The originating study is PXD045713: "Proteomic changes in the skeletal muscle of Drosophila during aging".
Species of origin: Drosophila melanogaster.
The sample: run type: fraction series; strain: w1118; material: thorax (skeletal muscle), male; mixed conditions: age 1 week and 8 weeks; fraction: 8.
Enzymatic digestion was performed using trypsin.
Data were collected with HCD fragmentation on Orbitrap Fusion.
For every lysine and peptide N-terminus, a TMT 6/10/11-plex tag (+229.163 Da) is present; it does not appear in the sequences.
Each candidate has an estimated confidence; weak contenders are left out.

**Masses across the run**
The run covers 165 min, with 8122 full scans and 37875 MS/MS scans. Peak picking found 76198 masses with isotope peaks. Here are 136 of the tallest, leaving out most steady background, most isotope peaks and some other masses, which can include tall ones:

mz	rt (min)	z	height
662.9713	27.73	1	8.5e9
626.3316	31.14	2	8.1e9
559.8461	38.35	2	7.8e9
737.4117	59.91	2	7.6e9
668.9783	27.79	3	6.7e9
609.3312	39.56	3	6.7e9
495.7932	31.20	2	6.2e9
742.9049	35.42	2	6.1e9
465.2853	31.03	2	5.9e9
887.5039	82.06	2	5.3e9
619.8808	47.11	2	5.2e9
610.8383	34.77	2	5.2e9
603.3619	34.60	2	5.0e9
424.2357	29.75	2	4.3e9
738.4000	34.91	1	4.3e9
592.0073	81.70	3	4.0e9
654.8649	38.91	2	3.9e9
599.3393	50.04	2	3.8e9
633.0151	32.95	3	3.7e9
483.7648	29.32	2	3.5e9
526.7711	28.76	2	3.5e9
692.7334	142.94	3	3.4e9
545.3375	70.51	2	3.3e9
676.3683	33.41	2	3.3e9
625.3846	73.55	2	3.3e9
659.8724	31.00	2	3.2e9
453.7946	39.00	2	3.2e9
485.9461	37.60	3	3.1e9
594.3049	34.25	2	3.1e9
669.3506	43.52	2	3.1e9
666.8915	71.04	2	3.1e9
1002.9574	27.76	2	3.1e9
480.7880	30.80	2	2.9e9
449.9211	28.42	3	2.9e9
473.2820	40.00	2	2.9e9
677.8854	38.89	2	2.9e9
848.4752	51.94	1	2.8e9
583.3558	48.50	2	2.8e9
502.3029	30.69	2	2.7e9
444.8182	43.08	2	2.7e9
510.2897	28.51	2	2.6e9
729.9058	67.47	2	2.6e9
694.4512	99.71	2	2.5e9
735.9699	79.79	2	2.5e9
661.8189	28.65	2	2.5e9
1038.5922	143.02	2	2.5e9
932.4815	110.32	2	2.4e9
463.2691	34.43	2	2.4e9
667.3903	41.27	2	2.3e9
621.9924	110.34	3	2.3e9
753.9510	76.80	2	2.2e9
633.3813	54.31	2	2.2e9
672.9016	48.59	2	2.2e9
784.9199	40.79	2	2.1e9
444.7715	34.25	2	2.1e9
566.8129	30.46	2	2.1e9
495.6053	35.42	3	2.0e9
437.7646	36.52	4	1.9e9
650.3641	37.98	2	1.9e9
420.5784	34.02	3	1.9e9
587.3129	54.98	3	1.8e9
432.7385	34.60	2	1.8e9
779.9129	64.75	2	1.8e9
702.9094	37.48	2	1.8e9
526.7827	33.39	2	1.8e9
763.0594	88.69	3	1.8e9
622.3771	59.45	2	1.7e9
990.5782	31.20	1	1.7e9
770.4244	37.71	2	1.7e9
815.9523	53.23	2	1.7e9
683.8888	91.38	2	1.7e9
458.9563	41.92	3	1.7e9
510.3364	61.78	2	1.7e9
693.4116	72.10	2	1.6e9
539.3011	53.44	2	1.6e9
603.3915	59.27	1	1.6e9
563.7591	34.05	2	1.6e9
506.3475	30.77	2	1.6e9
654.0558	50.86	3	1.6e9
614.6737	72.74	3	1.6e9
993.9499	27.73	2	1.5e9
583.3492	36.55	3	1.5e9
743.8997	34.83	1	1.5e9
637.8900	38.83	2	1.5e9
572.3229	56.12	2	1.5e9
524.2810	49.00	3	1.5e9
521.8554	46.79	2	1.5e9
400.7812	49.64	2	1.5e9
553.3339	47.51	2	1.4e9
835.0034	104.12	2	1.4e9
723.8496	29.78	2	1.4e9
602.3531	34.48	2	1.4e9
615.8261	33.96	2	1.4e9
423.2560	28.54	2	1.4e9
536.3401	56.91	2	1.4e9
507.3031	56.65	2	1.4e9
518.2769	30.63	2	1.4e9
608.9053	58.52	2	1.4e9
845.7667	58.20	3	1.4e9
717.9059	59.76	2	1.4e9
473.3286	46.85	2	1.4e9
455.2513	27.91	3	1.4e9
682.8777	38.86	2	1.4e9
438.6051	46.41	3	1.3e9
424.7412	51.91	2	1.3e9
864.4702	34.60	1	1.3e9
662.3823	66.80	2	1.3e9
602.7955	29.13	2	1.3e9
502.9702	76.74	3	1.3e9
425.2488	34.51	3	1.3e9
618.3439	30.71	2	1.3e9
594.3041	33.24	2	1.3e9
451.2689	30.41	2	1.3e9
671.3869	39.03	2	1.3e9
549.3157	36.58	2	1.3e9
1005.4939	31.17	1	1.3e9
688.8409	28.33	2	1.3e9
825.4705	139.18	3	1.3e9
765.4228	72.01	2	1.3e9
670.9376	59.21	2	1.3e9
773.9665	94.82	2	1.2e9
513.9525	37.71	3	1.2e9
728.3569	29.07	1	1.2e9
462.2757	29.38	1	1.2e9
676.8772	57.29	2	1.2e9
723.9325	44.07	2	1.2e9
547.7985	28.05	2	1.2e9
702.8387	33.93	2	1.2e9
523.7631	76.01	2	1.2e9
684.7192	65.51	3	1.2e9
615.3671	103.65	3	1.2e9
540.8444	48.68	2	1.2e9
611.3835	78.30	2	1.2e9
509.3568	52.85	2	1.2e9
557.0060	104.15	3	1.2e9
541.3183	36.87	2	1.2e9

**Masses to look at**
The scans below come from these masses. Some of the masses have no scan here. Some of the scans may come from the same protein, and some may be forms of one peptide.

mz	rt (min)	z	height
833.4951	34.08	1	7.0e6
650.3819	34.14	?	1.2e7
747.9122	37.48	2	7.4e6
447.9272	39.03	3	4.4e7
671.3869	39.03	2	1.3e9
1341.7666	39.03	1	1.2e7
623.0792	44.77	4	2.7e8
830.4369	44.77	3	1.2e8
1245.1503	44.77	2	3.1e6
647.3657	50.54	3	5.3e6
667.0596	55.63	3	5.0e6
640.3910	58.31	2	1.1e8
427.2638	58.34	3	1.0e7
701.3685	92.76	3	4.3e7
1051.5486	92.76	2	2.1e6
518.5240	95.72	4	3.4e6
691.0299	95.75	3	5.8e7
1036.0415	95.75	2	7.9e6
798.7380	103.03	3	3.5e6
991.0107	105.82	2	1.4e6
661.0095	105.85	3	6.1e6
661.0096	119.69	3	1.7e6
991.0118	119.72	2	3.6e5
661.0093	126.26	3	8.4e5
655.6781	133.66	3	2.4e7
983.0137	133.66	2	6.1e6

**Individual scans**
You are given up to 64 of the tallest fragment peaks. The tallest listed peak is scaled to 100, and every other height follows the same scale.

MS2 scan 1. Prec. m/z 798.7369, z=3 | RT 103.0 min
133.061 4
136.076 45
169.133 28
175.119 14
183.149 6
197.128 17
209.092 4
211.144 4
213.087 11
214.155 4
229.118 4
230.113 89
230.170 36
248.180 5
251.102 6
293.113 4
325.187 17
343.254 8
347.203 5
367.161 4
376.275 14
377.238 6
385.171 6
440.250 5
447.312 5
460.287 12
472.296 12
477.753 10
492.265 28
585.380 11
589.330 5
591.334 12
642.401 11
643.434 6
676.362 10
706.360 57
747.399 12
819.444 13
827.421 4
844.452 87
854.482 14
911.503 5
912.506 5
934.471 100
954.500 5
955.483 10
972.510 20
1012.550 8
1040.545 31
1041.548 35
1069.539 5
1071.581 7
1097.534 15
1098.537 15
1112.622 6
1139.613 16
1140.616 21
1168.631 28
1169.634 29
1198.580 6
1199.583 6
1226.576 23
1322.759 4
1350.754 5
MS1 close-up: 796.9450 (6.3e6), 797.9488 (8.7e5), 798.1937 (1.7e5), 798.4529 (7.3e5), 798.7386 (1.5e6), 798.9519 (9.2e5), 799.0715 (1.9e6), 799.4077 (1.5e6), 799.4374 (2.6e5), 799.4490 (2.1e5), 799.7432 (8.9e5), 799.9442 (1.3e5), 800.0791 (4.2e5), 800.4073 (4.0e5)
Likeliest peptide: FDVDLDYEPVQPASELTAR [almost certain]
Peak identities:
175.119	y1
347.203	y3
460.287	y4
589.330	y5
676.362	y6
747.399	y7
844.452	y8
972.510	y9
1071.581	y10
1168.631	y11
377.238	b1
492.265	b2
591.334	b3
706.360	b4
819.444	b5
934.471	b6
1097.534	b7
1226.576	b8
827.421	y8-NH3
954.500	y9-H2O
955.483	y9-NH3
477.753	y9-H2O++
1069.539	a7
1198.580	a8
169.133	int PV-CO
197.128	int PV
229.118	int DL
293.113	int YE
325.187	int PVQ
385.171	int PASE
136.076	imm(Y)
230.170	cleaved tag
1098.537	b7 isotope
1169.634	y11 isotope
1199.583	a8 isotope

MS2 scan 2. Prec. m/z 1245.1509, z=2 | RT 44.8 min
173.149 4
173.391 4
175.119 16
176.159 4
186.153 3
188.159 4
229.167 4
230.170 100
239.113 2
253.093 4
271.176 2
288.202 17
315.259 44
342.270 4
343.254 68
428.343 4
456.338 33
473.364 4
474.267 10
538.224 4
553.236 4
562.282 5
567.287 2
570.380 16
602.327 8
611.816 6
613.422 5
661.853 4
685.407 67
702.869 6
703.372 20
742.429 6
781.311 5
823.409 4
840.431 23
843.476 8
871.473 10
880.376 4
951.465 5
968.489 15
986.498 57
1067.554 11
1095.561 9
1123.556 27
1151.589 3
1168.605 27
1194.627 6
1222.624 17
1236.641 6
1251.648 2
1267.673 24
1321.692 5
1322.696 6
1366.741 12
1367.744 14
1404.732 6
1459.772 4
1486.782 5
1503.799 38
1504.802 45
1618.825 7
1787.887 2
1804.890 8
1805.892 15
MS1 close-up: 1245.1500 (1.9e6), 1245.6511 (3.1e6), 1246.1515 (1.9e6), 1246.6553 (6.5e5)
Likeliest peptide: ILNDGEDHVVTVQHTQGELR [almost certain]
Peak identities:
175.119	y1
288.202	y2
474.267	y4
602.327	y5
703.372	y6
840.431	y7
968.489	y8
1067.554	y9
1168.605	y10
1267.673	y11
1366.741	y12
1503.799	y13
1618.825	y14
1804.890	y16
343.254	b1
456.338	b2
570.380	b3
685.407	b4
742.429	b5
871.473	b6
986.498	b7
1123.556	b8
1222.624	b9
1321.692	b10
271.176	y2-NH3
823.409	y7-NH3
951.465	y8-NH3
1486.782	y13-NH3
1404.732	b11-H2O
702.869	b11-H2O++
315.259	a1
428.343	a2
843.476	a6
1095.561	a8
1194.627	a9
1236.641	prec-NH3++
239.113	int HT
253.093	int DH
230.170	cleaved tag
1322.696	b10 isotope
1367.744	y12 isotope
1504.802	y13 isotope
1805.892	y16 isotope

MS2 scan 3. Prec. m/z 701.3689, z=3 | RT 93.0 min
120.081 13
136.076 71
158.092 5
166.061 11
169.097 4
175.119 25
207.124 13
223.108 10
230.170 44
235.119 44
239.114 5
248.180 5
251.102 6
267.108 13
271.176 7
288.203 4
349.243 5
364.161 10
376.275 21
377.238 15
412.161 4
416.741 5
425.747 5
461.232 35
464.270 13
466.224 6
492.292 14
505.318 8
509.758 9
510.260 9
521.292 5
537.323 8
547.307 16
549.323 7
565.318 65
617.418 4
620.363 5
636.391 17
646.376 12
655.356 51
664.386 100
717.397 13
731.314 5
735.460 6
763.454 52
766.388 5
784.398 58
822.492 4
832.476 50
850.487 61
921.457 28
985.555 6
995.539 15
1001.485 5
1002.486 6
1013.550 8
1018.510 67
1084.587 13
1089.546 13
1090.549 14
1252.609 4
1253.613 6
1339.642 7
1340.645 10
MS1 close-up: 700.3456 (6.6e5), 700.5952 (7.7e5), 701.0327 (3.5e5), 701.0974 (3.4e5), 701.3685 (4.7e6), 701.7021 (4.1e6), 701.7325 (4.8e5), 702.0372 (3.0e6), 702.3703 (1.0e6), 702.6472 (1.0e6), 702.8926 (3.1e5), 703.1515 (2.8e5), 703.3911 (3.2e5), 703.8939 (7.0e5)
Likeliest peptide: FSTVVSYAPHEYGFLR [almost certain]
Peak identities:
175.119	y1
288.203	y2
492.292	y4
655.356	y5
784.398	y6
921.457	y7
461.232	y7++
1018.510	y8
509.758	y8++
1089.546	y9
1252.609	y10
1339.642	y11
377.238	b1
464.270	b2
565.318	b3
664.386	b4
763.454	b5
850.487	b6
1013.550	b7
1084.587	b8
158.092	y1-NH3
271.176	y2-NH3
766.388	y6-H2O
1001.485	y8-NH3
547.307	b3-H2O
646.376	b4-H2O
832.476	b6-H2O
995.539	b7-H2O
349.243	a1
537.323	a3
636.391	a4
735.460	a5
822.492	a6
985.555	a7
169.097	int AP
207.124	int PH-CO
223.108	int SY-CO
235.119	int PH
239.114	int HE-CO
251.102	int SY
267.108	int HE
364.161	int PHE
731.314	int PHEYGF
120.081	imm(F)
136.076	imm(Y)
230.170	cleaved tag
510.260	y8++ isotope
1002.486	y8-NH3 isotope
1090.549	y9 isotope
1253.613	y10 isotope
1340.645	y11 isotope

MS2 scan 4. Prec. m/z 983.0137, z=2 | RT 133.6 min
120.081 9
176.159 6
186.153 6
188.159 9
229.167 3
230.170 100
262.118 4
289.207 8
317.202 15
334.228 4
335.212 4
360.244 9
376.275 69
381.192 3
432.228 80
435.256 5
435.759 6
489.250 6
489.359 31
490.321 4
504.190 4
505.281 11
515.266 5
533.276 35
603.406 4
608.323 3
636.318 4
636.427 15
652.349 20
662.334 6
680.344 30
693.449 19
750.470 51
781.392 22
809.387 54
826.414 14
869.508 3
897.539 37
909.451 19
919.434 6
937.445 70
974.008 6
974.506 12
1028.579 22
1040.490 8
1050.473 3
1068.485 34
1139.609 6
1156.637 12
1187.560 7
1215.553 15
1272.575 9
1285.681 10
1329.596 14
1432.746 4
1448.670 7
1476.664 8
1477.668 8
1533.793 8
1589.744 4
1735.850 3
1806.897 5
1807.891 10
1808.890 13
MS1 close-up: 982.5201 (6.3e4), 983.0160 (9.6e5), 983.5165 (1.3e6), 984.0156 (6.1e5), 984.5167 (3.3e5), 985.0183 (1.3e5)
Likeliest peptide: SDTFEQMFGGFLK [almost certain]
Peak identities:
376.275	y1
489.359	y2
636.427	y3
693.449	y4
750.470	y5
897.539	y6
1028.579	y7
1156.637	y8
1285.681	y9
1432.746	y10
1533.793	y11
317.202	b1
432.228	b2
533.276	b3
680.344	b4
809.387	b5
937.445	b6
1068.485	b7
1215.553	b8
1272.575	b9
1329.596	b10
1476.664	b11
1589.744	b12
1139.609	y8-NH3
515.266	b3-H2O
662.334	b4-H2O
919.434	b6-H2O
1050.473	b7-H2O
289.207	a1
505.281	a3
652.349	a4
781.392	a5
909.451	a6
1040.490	a7
1187.560	a8
1448.670	a11
974.008	prec-H2O++
974.506	prec-NH3++
262.118	int FGG
120.081	imm(F)
230.170	cleaved tag
1477.668	b11 isotope

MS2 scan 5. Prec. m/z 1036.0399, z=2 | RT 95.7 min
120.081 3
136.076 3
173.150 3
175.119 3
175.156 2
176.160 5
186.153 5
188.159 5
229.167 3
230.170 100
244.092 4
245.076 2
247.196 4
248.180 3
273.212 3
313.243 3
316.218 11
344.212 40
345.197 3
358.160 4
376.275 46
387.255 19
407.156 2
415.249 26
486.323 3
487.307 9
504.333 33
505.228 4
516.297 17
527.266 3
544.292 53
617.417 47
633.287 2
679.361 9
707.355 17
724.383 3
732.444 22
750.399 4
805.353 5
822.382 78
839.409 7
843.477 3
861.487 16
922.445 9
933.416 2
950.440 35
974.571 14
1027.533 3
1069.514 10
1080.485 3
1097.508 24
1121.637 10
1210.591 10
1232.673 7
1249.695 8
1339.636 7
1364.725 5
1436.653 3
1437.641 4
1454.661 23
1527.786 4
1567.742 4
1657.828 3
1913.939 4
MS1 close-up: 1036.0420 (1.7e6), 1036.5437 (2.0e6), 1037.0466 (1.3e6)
Likeliest peptide: NAEYDQFLEDIQK [almost certain]
Peak identities:
376.275	y1
504.333	y2
617.417	y3
732.444	y4
861.487	y5
974.571	y6
1121.637	y7
1249.695	y8
1364.725	y9
1527.786	y10
344.212	b1
415.249	b2
544.292	b3
707.355	b4
822.382	b5
950.440	b6
1097.508	b7
1210.591	b8
1339.636	b9
1454.661	b10
1567.742	b11
486.323	y2-H2O
487.307	y2-NH3
843.477	y5-H2O
1232.673	y8-NH3
527.266	b3-NH3
805.353	b5-NH3
933.416	b6-NH3
1080.485	b7-NH3
1436.653	b10-H2O
1437.641	b10-NH3
316.218	a1
387.255	a2
516.297	a3
679.361	a4
922.445	a6
1069.514	a7
1027.533	prec-NH3++
244.092	int DQ
245.076	int ED
358.160	int LED
407.156	int YDQ
505.228	int FLED
120.081	imm(F)
136.076	imm(Y)
230.170	cleaved tag

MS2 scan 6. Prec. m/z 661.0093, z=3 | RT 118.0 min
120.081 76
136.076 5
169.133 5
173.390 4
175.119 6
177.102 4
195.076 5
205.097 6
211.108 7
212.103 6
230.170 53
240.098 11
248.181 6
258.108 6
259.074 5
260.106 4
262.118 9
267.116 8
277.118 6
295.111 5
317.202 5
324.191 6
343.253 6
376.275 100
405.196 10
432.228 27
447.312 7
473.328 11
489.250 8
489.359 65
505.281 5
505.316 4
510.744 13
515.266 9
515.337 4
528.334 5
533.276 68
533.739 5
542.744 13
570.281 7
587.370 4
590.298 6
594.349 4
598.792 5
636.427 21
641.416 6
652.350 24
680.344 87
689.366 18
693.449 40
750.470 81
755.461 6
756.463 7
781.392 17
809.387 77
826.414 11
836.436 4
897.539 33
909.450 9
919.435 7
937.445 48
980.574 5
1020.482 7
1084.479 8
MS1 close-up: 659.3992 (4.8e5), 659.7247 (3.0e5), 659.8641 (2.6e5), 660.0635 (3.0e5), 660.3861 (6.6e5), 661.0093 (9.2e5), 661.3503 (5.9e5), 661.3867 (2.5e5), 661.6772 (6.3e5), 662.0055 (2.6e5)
Relative to scan 4, this peptide measures about 15.99 Da heavier. Recurring here: scan 4's b5, b6, y1, y2, y3, y4, y5 and y6. Shifted by that mass: that scan's b7 to 1084.479.
Likeliest peptide: SDTFEQM[+15.9949]FGGFLK [almost certain]
Peak identities:
376.275	y1
489.359	y2
636.427	y3
693.449	y4
750.470	y5
897.539	y6
317.202	b1
432.228	b2
533.276	b3
680.344	b4
809.387	b5
937.445	b6
1084.479	b7
980.574	y7-CH4SO
515.266	b3-H2O
919.435	b6-H2O
1020.482	b7-CH4SO
505.281	a3
652.350	a4
781.392	a5
909.450	a6
177.102	int FG-CO
205.097	int FG
240.098	int EQ-H2O
258.108	int EQ
262.118	int FGG
267.116	int M[+15.9949]F-CO
277.118	int FE
295.111	int M[+15.9949]F
120.081	imm(F)
230.170	cleaved tag

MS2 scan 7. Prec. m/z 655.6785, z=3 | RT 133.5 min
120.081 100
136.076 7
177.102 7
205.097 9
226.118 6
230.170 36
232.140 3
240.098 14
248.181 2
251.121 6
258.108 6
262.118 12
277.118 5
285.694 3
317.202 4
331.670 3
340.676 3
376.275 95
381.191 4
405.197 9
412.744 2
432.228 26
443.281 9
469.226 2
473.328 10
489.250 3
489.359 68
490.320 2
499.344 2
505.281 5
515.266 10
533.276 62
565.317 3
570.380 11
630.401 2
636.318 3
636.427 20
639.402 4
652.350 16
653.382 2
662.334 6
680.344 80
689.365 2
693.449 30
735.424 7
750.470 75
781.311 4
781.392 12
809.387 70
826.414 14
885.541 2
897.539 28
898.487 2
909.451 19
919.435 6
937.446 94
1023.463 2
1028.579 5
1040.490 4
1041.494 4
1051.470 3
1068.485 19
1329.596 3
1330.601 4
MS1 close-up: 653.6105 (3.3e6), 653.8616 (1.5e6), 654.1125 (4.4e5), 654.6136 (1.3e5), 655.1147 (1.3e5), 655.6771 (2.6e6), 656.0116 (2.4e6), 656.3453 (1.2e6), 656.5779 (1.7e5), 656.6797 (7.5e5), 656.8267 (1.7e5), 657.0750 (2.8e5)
Same neutral mass as scan 4, at another charge and at about the same time. The peaks in common include that scan's b10, y1, y2, y3, y4, y5, y6 and y7.
Likeliest peptide: SDTFEQMFGGFLK [almost certain]
Peak identities:
376.275	y1
489.359	y2
636.427	y3
693.449	y4
750.470	y5
897.539	y6
1028.579	y7
317.202	b1
432.228	b2
533.276	b3
680.344	b4
809.387	b5
937.446	b6
1068.485	b7
1329.596	b10
515.266	b3-H2O
662.334	b4-H2O
919.435	b6-H2O
505.281	a3
652.350	a4
781.392	a5
909.451	a6
1040.490	a7
177.102	int FG-CO
205.097	int FG
240.098	int EQ-H2O
258.108	int EQ
262.118	int FGG
277.118	int FE
120.081	imm(F)
230.170	cleaved tag
1041.494	a7 isotope
1330.601	b10 isotope

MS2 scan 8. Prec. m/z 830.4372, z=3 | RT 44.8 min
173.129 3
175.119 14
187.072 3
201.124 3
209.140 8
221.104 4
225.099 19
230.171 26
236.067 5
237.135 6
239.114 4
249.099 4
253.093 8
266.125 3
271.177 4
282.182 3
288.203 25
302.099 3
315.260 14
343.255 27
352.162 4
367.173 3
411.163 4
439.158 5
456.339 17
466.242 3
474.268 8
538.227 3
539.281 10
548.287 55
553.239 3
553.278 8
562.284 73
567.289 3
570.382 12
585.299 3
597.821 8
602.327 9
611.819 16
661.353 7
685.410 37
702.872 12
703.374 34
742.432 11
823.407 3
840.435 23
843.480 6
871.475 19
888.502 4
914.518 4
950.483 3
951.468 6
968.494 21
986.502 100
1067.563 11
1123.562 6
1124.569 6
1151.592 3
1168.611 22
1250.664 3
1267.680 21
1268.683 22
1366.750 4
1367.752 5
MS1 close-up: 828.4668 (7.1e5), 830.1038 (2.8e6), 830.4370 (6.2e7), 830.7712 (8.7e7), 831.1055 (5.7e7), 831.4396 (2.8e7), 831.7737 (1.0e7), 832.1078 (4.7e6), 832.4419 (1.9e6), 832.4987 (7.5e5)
The same neutral mass as scan 2, at another charge and at about the same time. Recurring here: that scan's y5, y6, y7, y8, y9, y10, y11 and y12.
Likeliest peptide: ILNDGEDHVVTVQHTQGELR [almost certain]
Peak identities:
175.119	y1
288.203	y2
474.268	y4
602.327	y5
703.374	y6
840.435	y7
968.494	y8
1067.563	y9
1168.611	y10
1267.680	y11
1366.750	y12
343.255	b1
456.339	b2
570.382	b3
685.410	b4
742.432	b5
871.475	b6
986.502	b7
1123.562	b8
562.284	b8++
611.819	b9++
661.353	b10++
271.177	y2-NH3
585.299	y5-NH3
823.407	y7-NH3
950.483	y8-H2O
951.468	y8-NH3
1151.592	y10-NH3
1250.664	y11-NH3
553.278	b8-H2O++
702.872	b11-H2O++
315.260	a1
843.480	a6
173.129	int VT-CO
187.072	int GE
201.124	int VT
209.140	int HV-CO
221.104	int HT-H2O
225.099	int DH-CO
237.135	int HV
239.114	int HT
253.093	int DH
266.125	int QH
302.099	int DGE
352.162	int DHV
367.173	int QHT
439.158	int GEDH
466.242	int TVQH
230.171	cleaved tag
1124.569	b8 isotope
1268.683	y11 isotope
1367.752	y12 isotope

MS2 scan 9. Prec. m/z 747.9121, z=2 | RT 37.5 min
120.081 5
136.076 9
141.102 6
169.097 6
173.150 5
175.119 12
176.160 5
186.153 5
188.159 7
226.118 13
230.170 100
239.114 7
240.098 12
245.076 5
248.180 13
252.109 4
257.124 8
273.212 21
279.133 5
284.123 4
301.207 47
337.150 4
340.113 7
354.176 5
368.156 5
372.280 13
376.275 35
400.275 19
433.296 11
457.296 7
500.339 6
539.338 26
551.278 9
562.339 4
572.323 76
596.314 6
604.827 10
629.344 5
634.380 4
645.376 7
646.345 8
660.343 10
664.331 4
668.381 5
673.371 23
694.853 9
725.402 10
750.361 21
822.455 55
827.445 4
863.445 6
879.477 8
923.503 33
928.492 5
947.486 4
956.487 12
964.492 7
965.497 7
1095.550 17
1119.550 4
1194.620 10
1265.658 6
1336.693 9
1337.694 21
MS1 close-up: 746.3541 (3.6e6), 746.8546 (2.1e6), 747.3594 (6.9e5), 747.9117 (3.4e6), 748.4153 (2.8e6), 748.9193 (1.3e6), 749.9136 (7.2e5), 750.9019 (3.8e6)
Likeliest peptide: AVGDTPGEYK [almost certain]
Peak identities:
376.275	y1
539.338	y2
668.381	y3
725.402	y4
822.455	y5
923.503	y6
1095.550	y8
1194.620	y9
301.207	b1
400.275	b2
457.296	b3
572.323	b4
673.371	b5
827.445	b7
956.487	b8
1119.550	b9
273.212	a1
372.280	a2
645.376	a5
928.492	a8
284.123	int PGE
136.076	imm(Y)
230.170	cleaved tag

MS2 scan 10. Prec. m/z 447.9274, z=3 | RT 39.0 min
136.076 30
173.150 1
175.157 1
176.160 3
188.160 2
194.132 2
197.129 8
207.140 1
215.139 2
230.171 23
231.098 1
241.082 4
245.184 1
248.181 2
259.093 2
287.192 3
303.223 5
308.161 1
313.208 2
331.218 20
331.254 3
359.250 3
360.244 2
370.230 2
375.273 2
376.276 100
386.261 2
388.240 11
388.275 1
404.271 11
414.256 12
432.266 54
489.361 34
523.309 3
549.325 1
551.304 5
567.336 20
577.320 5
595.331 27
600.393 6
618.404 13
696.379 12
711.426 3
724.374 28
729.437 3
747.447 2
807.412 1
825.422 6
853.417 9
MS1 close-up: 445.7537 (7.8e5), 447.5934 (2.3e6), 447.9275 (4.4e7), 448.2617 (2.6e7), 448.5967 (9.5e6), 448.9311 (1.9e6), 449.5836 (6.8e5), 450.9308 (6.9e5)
Likeliest peptide: TTYEEIK [almost certain]
Peak identities:
376.276	y1
489.361	y2
245.184	y2++
618.404	y3
747.447	y4
331.218	b1
432.266	b2
595.331	b3
724.374	b4
853.417	b5
359.250	y1-NH3
600.393	y3-H2O
729.437	y4-H2O
414.256	b2-H2O
577.320	b3-H2O
303.223	a1
404.271	a2
567.336	a3
696.379	a4
825.422	a5
231.098	int EE-CO
241.082	int EE-H2O
259.093	int EE
136.076	imm(Y)
230.171	cleaved tag

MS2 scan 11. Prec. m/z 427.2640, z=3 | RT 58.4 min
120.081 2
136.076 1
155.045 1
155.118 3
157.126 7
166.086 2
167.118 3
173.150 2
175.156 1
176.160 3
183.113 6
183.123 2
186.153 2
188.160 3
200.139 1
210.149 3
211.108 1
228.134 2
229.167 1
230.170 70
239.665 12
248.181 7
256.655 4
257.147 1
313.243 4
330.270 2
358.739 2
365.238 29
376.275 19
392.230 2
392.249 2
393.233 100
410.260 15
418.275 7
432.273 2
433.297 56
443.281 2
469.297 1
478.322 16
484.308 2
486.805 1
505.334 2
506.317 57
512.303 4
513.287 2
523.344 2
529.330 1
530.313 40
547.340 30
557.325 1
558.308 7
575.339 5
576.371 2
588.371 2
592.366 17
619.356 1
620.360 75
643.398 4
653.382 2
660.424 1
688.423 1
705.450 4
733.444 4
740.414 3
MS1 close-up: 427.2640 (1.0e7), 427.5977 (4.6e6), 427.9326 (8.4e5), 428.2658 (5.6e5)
Likeliest peptide: YINLNGK [almost certain]
Peak identities:
376.275	y1
433.297	y2
547.340	y3
660.424	y4
393.233	b1
506.317	b2
620.360	b3
733.444	b4
529.330	y3-H2O
530.313	y3-NH3
643.398	y4-NH3
365.238	a1
478.322	a2
592.366	a3
705.450	a4
200.139	int IN-CO
228.134	int IN
136.076	imm(Y)
230.170	cleaved tag

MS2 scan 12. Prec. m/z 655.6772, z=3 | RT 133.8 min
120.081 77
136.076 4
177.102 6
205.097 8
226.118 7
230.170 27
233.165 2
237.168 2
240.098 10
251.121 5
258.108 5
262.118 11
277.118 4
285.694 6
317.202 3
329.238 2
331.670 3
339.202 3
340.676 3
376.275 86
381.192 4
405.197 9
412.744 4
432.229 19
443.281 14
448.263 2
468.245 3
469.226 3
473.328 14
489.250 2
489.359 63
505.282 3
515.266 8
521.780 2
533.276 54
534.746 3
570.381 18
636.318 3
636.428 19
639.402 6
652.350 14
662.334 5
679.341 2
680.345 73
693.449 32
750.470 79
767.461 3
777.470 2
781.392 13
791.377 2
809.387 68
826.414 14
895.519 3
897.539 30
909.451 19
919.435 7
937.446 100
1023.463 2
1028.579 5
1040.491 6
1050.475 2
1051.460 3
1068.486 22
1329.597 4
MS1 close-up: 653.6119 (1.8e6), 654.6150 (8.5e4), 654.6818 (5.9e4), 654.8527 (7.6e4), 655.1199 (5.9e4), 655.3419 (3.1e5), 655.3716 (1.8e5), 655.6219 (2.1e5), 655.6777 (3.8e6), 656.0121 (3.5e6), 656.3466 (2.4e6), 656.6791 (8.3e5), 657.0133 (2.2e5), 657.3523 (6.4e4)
The same neutral mass as scan 4, in a different charge state and at about the same time. The peaks in common include scan 4's b10, y1, y2, y3, y4, y5, y6 and y7.
Likeliest peptide: SDTFEQMFGGFLK [almost certain]
Peak identities:
376.275	y1
489.359	y2
636.428	y3
693.449	y4
750.470	y5
897.539	y6
1028.579	y7
317.202	b1
432.229	b2
533.276	b3
680.345	b4
809.387	b5
937.446	b6
1068.486	b7
1329.597	b10
515.266	b3-H2O
662.334	b4-H2O
791.377	b5-H2O
919.435	b6-H2O
1050.475	b7-H2O
1051.460	b7-NH3
505.282	a3
652.350	a4
781.392	a5
909.451	a6
1040.491	a7
177.102	int FG-CO
205.097	int FG
240.098	int EQ-H2O
258.108	int EQ
262.118	int FGG
277.118	int FE
120.081	imm(F)
230.170	cleaved tag

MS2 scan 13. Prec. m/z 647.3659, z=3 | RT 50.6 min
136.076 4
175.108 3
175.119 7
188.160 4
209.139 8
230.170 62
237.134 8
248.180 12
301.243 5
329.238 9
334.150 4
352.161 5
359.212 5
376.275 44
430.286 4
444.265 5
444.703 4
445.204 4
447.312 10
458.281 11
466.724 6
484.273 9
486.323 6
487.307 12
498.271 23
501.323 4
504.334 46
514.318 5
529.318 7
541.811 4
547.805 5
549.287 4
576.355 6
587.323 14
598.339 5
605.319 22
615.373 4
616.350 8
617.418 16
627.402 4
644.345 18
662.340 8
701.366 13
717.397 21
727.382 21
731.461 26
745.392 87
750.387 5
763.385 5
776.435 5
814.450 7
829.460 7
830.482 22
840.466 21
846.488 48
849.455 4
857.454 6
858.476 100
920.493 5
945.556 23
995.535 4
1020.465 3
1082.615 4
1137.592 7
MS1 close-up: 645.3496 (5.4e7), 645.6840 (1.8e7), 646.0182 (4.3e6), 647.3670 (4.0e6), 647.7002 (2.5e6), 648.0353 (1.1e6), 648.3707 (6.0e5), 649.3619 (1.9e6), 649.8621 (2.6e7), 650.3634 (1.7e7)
Likeliest peptide: VEEGTLHVDNIQK [almost certain]
Peak identities:
376.275	y1
504.334	y2
617.418	y3
731.461	y4
846.488	y5
945.556	y6
1082.615	y7
541.811	y7++
329.238	b1
458.281	b2
587.323	b3
644.345	b4
745.392	b5
858.476	b6
995.535	b7
498.271	b7++
547.805	b8++
605.319	b9++
662.340	b10++
486.323	y2-H2O
487.307	y2-NH3
829.460	y5-NH3
727.382	b5-H2O
840.466	b6-H2O
301.243	a1
430.286	a2
616.350	a4
717.397	a5
830.482	a6
209.139	int HV-CO
237.134	int HV
352.161	int HVD
230.170	cleaved tag

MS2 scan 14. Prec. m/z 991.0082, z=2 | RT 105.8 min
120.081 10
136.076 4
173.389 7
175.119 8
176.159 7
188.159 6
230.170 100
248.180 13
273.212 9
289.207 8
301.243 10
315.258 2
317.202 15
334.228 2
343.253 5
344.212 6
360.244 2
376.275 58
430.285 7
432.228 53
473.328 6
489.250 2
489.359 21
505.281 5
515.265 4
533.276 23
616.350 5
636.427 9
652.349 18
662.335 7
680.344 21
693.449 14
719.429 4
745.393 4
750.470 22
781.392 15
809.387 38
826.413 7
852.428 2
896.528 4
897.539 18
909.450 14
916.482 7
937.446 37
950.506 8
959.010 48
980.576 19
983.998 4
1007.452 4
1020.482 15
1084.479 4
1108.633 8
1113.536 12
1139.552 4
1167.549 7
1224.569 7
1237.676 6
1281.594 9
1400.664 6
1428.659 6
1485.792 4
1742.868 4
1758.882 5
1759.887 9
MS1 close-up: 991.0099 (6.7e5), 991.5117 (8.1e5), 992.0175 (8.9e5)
Same neutral mass as scan 6, at another charge, but 12 min earlier. Shared peaks include that scan's b6, b7, y1, y2, y3, y4, y5 and y6.
Likeliest peptide: SDTFEQM[+15.9949]FGGFLK [almost certain]
Peak identities:
376.275	y1
489.359	y2
636.427	y3
693.449	y4
750.470	y5
897.539	y6
317.202	b1
432.228	b2
533.276	b3
680.344	b4
809.387	b5
937.446	b6
1084.479	b7
980.576	y7-CH4SO
1108.633	y8-CH4SO
1237.676	y9-CH4SO
1485.792	y11-CH4SO
515.265	b3-H2O
662.335	b4-H2O
1020.482	b7-CH4SO
1167.549	b8-CH4SO
1224.569	b9-CH4SO
1281.594	b10-CH4SO
1428.659	b11-CH4SO
289.207	a1
505.281	a3
652.349	a4
781.392	a5
909.450	a6
959.010	prec-CH4SO++
120.081	imm(F)
230.170	cleaved tag

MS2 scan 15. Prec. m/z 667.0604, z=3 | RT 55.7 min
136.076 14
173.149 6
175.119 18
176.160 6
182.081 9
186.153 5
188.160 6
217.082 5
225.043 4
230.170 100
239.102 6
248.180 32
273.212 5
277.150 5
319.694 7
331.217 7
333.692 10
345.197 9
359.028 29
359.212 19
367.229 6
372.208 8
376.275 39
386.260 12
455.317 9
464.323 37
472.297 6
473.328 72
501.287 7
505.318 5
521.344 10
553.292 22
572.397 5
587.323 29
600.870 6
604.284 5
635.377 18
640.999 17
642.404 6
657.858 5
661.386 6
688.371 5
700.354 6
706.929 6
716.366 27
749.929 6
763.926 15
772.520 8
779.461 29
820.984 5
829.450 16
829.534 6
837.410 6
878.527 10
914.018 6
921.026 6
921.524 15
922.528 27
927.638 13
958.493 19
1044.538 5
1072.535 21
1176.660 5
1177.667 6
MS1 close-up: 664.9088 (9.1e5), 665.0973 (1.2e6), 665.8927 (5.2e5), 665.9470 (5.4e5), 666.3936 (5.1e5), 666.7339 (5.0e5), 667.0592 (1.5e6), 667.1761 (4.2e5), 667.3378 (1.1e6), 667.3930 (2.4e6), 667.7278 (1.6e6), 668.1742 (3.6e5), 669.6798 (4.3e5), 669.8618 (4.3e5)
Likeliest peptide: ELDELENPKPK [almost certain]
Peak identities:
376.275	y1
473.328	y2
927.638	y4
464.323	y4++
521.344	y5++
642.404	y7++
706.929	y8++
820.984	y10++
359.212	b1
472.297	b2
587.323	b3
716.366	b4
829.450	b5
958.493	b6
1072.535	b7
763.926	b9++
455.317	y2-H2O
331.217	a1
688.371	a4
1044.538	a7
661.386	prec-NH3+++
230.170	cleaved tag

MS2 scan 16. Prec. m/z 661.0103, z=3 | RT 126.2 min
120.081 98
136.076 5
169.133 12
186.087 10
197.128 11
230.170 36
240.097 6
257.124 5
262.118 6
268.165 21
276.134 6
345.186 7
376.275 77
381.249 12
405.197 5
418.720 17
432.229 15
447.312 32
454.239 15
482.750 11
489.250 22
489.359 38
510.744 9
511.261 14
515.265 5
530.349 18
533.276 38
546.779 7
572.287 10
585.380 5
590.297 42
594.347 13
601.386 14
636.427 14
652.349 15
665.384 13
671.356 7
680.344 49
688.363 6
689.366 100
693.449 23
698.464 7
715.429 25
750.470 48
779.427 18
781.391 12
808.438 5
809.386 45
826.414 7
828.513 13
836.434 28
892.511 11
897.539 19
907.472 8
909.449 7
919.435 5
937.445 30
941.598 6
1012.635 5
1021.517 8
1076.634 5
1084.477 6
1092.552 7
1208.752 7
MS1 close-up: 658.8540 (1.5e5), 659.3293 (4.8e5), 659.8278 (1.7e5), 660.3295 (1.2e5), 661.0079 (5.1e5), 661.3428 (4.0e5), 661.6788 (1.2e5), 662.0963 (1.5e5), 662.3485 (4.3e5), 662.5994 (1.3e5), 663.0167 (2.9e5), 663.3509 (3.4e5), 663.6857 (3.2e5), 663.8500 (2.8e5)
Same precursor as scan 6, but 8 min later. Shared peaks include that scan's b6, b7, y1, y2, y3, y4, y5 and y6.
Likeliest peptide: SDTFEQM[+15.9949]FGGFLK [almost certain]
Peak identities:
376.275	y1
489.359	y2
636.427	y3
693.449	y4
750.470	y5
897.539	y6
432.229	b2
533.276	b3
680.344	b4
809.386	b5
937.445	b6
1084.477	b7
515.265	b3-H2O
919.435	b6-H2O
652.349	a4
781.391	a5
909.449	a6
262.118	int FGG
120.081	imm(F)
230.170	cleaved tag

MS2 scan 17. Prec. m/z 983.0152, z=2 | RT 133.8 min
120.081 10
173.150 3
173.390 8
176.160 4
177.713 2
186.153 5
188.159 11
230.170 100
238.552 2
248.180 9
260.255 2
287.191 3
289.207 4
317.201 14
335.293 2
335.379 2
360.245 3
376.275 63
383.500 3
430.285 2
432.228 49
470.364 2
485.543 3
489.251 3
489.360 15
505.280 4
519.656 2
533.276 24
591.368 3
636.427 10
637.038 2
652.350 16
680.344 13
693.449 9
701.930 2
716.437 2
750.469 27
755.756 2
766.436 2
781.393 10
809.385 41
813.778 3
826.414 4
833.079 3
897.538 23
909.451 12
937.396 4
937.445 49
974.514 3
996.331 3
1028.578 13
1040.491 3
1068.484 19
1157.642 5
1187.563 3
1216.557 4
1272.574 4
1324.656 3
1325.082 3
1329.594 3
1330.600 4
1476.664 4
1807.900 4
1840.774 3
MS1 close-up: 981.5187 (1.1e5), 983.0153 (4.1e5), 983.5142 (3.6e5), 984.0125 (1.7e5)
The same neutral mass as scan 7, in a different charge state and at about the same time. The peaks in common include that scan's b10, y1, y2, y3, y4, y5, y6 and y7.
Likeliest peptide: SDTFEQMFGGFLK [almost certain]
Peak identities:
376.275	y1
489.360	y2
636.427	y3
693.449	y4
750.469	y5
897.538	y6
1028.578	y7
317.201	b1
432.228	b2
533.276	b3
680.344	b4
809.385	b5
937.445	b6
1068.484	b7
1272.574	b9
1329.594	b10
1476.664	b11
289.207	a1
505.280	a3
652.350	a4
781.393	a5
909.451	a6
1040.491	a7
120.081	imm(F)
230.170	cleaved tag
1330.600	b10 isotope

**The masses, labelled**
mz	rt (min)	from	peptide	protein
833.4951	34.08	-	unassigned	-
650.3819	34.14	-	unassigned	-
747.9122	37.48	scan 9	AVGDTPGEYK	Dscam1
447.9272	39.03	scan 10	TTYEEIK	tsr
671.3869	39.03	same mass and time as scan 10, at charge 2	TTYEEIK	tsr
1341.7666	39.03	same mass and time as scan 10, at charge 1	TTYEEIK	tsr
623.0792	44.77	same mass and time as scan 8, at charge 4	ILNDGEDHVVTVQHTQGELR	LanA
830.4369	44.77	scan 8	ILNDGEDHVVTVQHTQGELR	LanA
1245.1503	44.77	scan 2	ILNDGEDHVVTVQHTQGELR	LanA
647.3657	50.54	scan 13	VEEGTLHVDNIQK	Dscam1
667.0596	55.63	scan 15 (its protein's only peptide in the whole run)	ELDELENPKPK	obst-B (rests on one peptide)
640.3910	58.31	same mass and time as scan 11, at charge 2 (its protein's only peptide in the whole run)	YINLNGK	Hrb27C (rests on one peptide)
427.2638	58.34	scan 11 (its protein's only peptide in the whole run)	YINLNGK	Hrb27C (rests on one peptide)
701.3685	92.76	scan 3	FSTVVSYAPHEYGFLR	LanA
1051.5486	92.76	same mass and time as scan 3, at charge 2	FSTVVSYAPHEYGFLR	LanA
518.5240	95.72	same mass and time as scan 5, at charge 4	NAEYDQFLEDIQK	tsr
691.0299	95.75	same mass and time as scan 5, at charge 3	NAEYDQFLEDIQK	tsr
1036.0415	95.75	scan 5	NAEYDQFLEDIQK	tsr
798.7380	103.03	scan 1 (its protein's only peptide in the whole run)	FDVDLDYEPVQPASELTAR	Epp (rests on one peptide)
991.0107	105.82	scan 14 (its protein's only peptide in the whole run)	SDTFEQM[+15.9949]FGGFLK	RH54067p (Q8SXE7) (rests on one peptide)
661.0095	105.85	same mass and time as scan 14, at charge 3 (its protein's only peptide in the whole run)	SDTFEQM[+15.9949]FGGFLK	RH54067p (Q8SXE7) (rests on one peptide)
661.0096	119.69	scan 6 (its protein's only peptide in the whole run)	SDTFEQM[+15.9949]FGGFLK	RH54067p (Q8SXE7) (rests on one peptide)
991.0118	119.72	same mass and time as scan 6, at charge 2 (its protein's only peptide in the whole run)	SDTFEQM[+15.9949]FGGFLK	RH54067p (Q8SXE7) (rests on one peptide)
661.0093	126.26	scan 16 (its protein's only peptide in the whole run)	SDTFEQM[+15.9949]FGGFLK	RH54067p (Q8SXE7) (rests on one peptide)
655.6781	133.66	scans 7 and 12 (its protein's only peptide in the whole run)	SDTFEQMFGGFLK	RH54067p (Q8SXE7) (rests on one peptide)
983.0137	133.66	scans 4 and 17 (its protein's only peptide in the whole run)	SDTFEQMFGGFLK	RH54067p (Q8SXE7) (rests on one peptide)

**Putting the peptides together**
- Scans 2, 3 and 8: 2 peptides of Laminin subunit alpha (LanA, Q00174). These scans cover residues 3052-3067 and 3128-3147 of its 3712 residues.
- Scans 5 and 10: 2 peptides of Cofilin/actin-depolymerizing factor homolog (tsr, P45594). These scans cover residues 13-19 and 46-58 of its 148 residues.
- Scans 9 and 13: 2 peptides of Cell adhesion molecule Dscam1 (Dscam1, Q0E9H9). These scans cover residues 751-760 and 770-782 of its 2016 residues.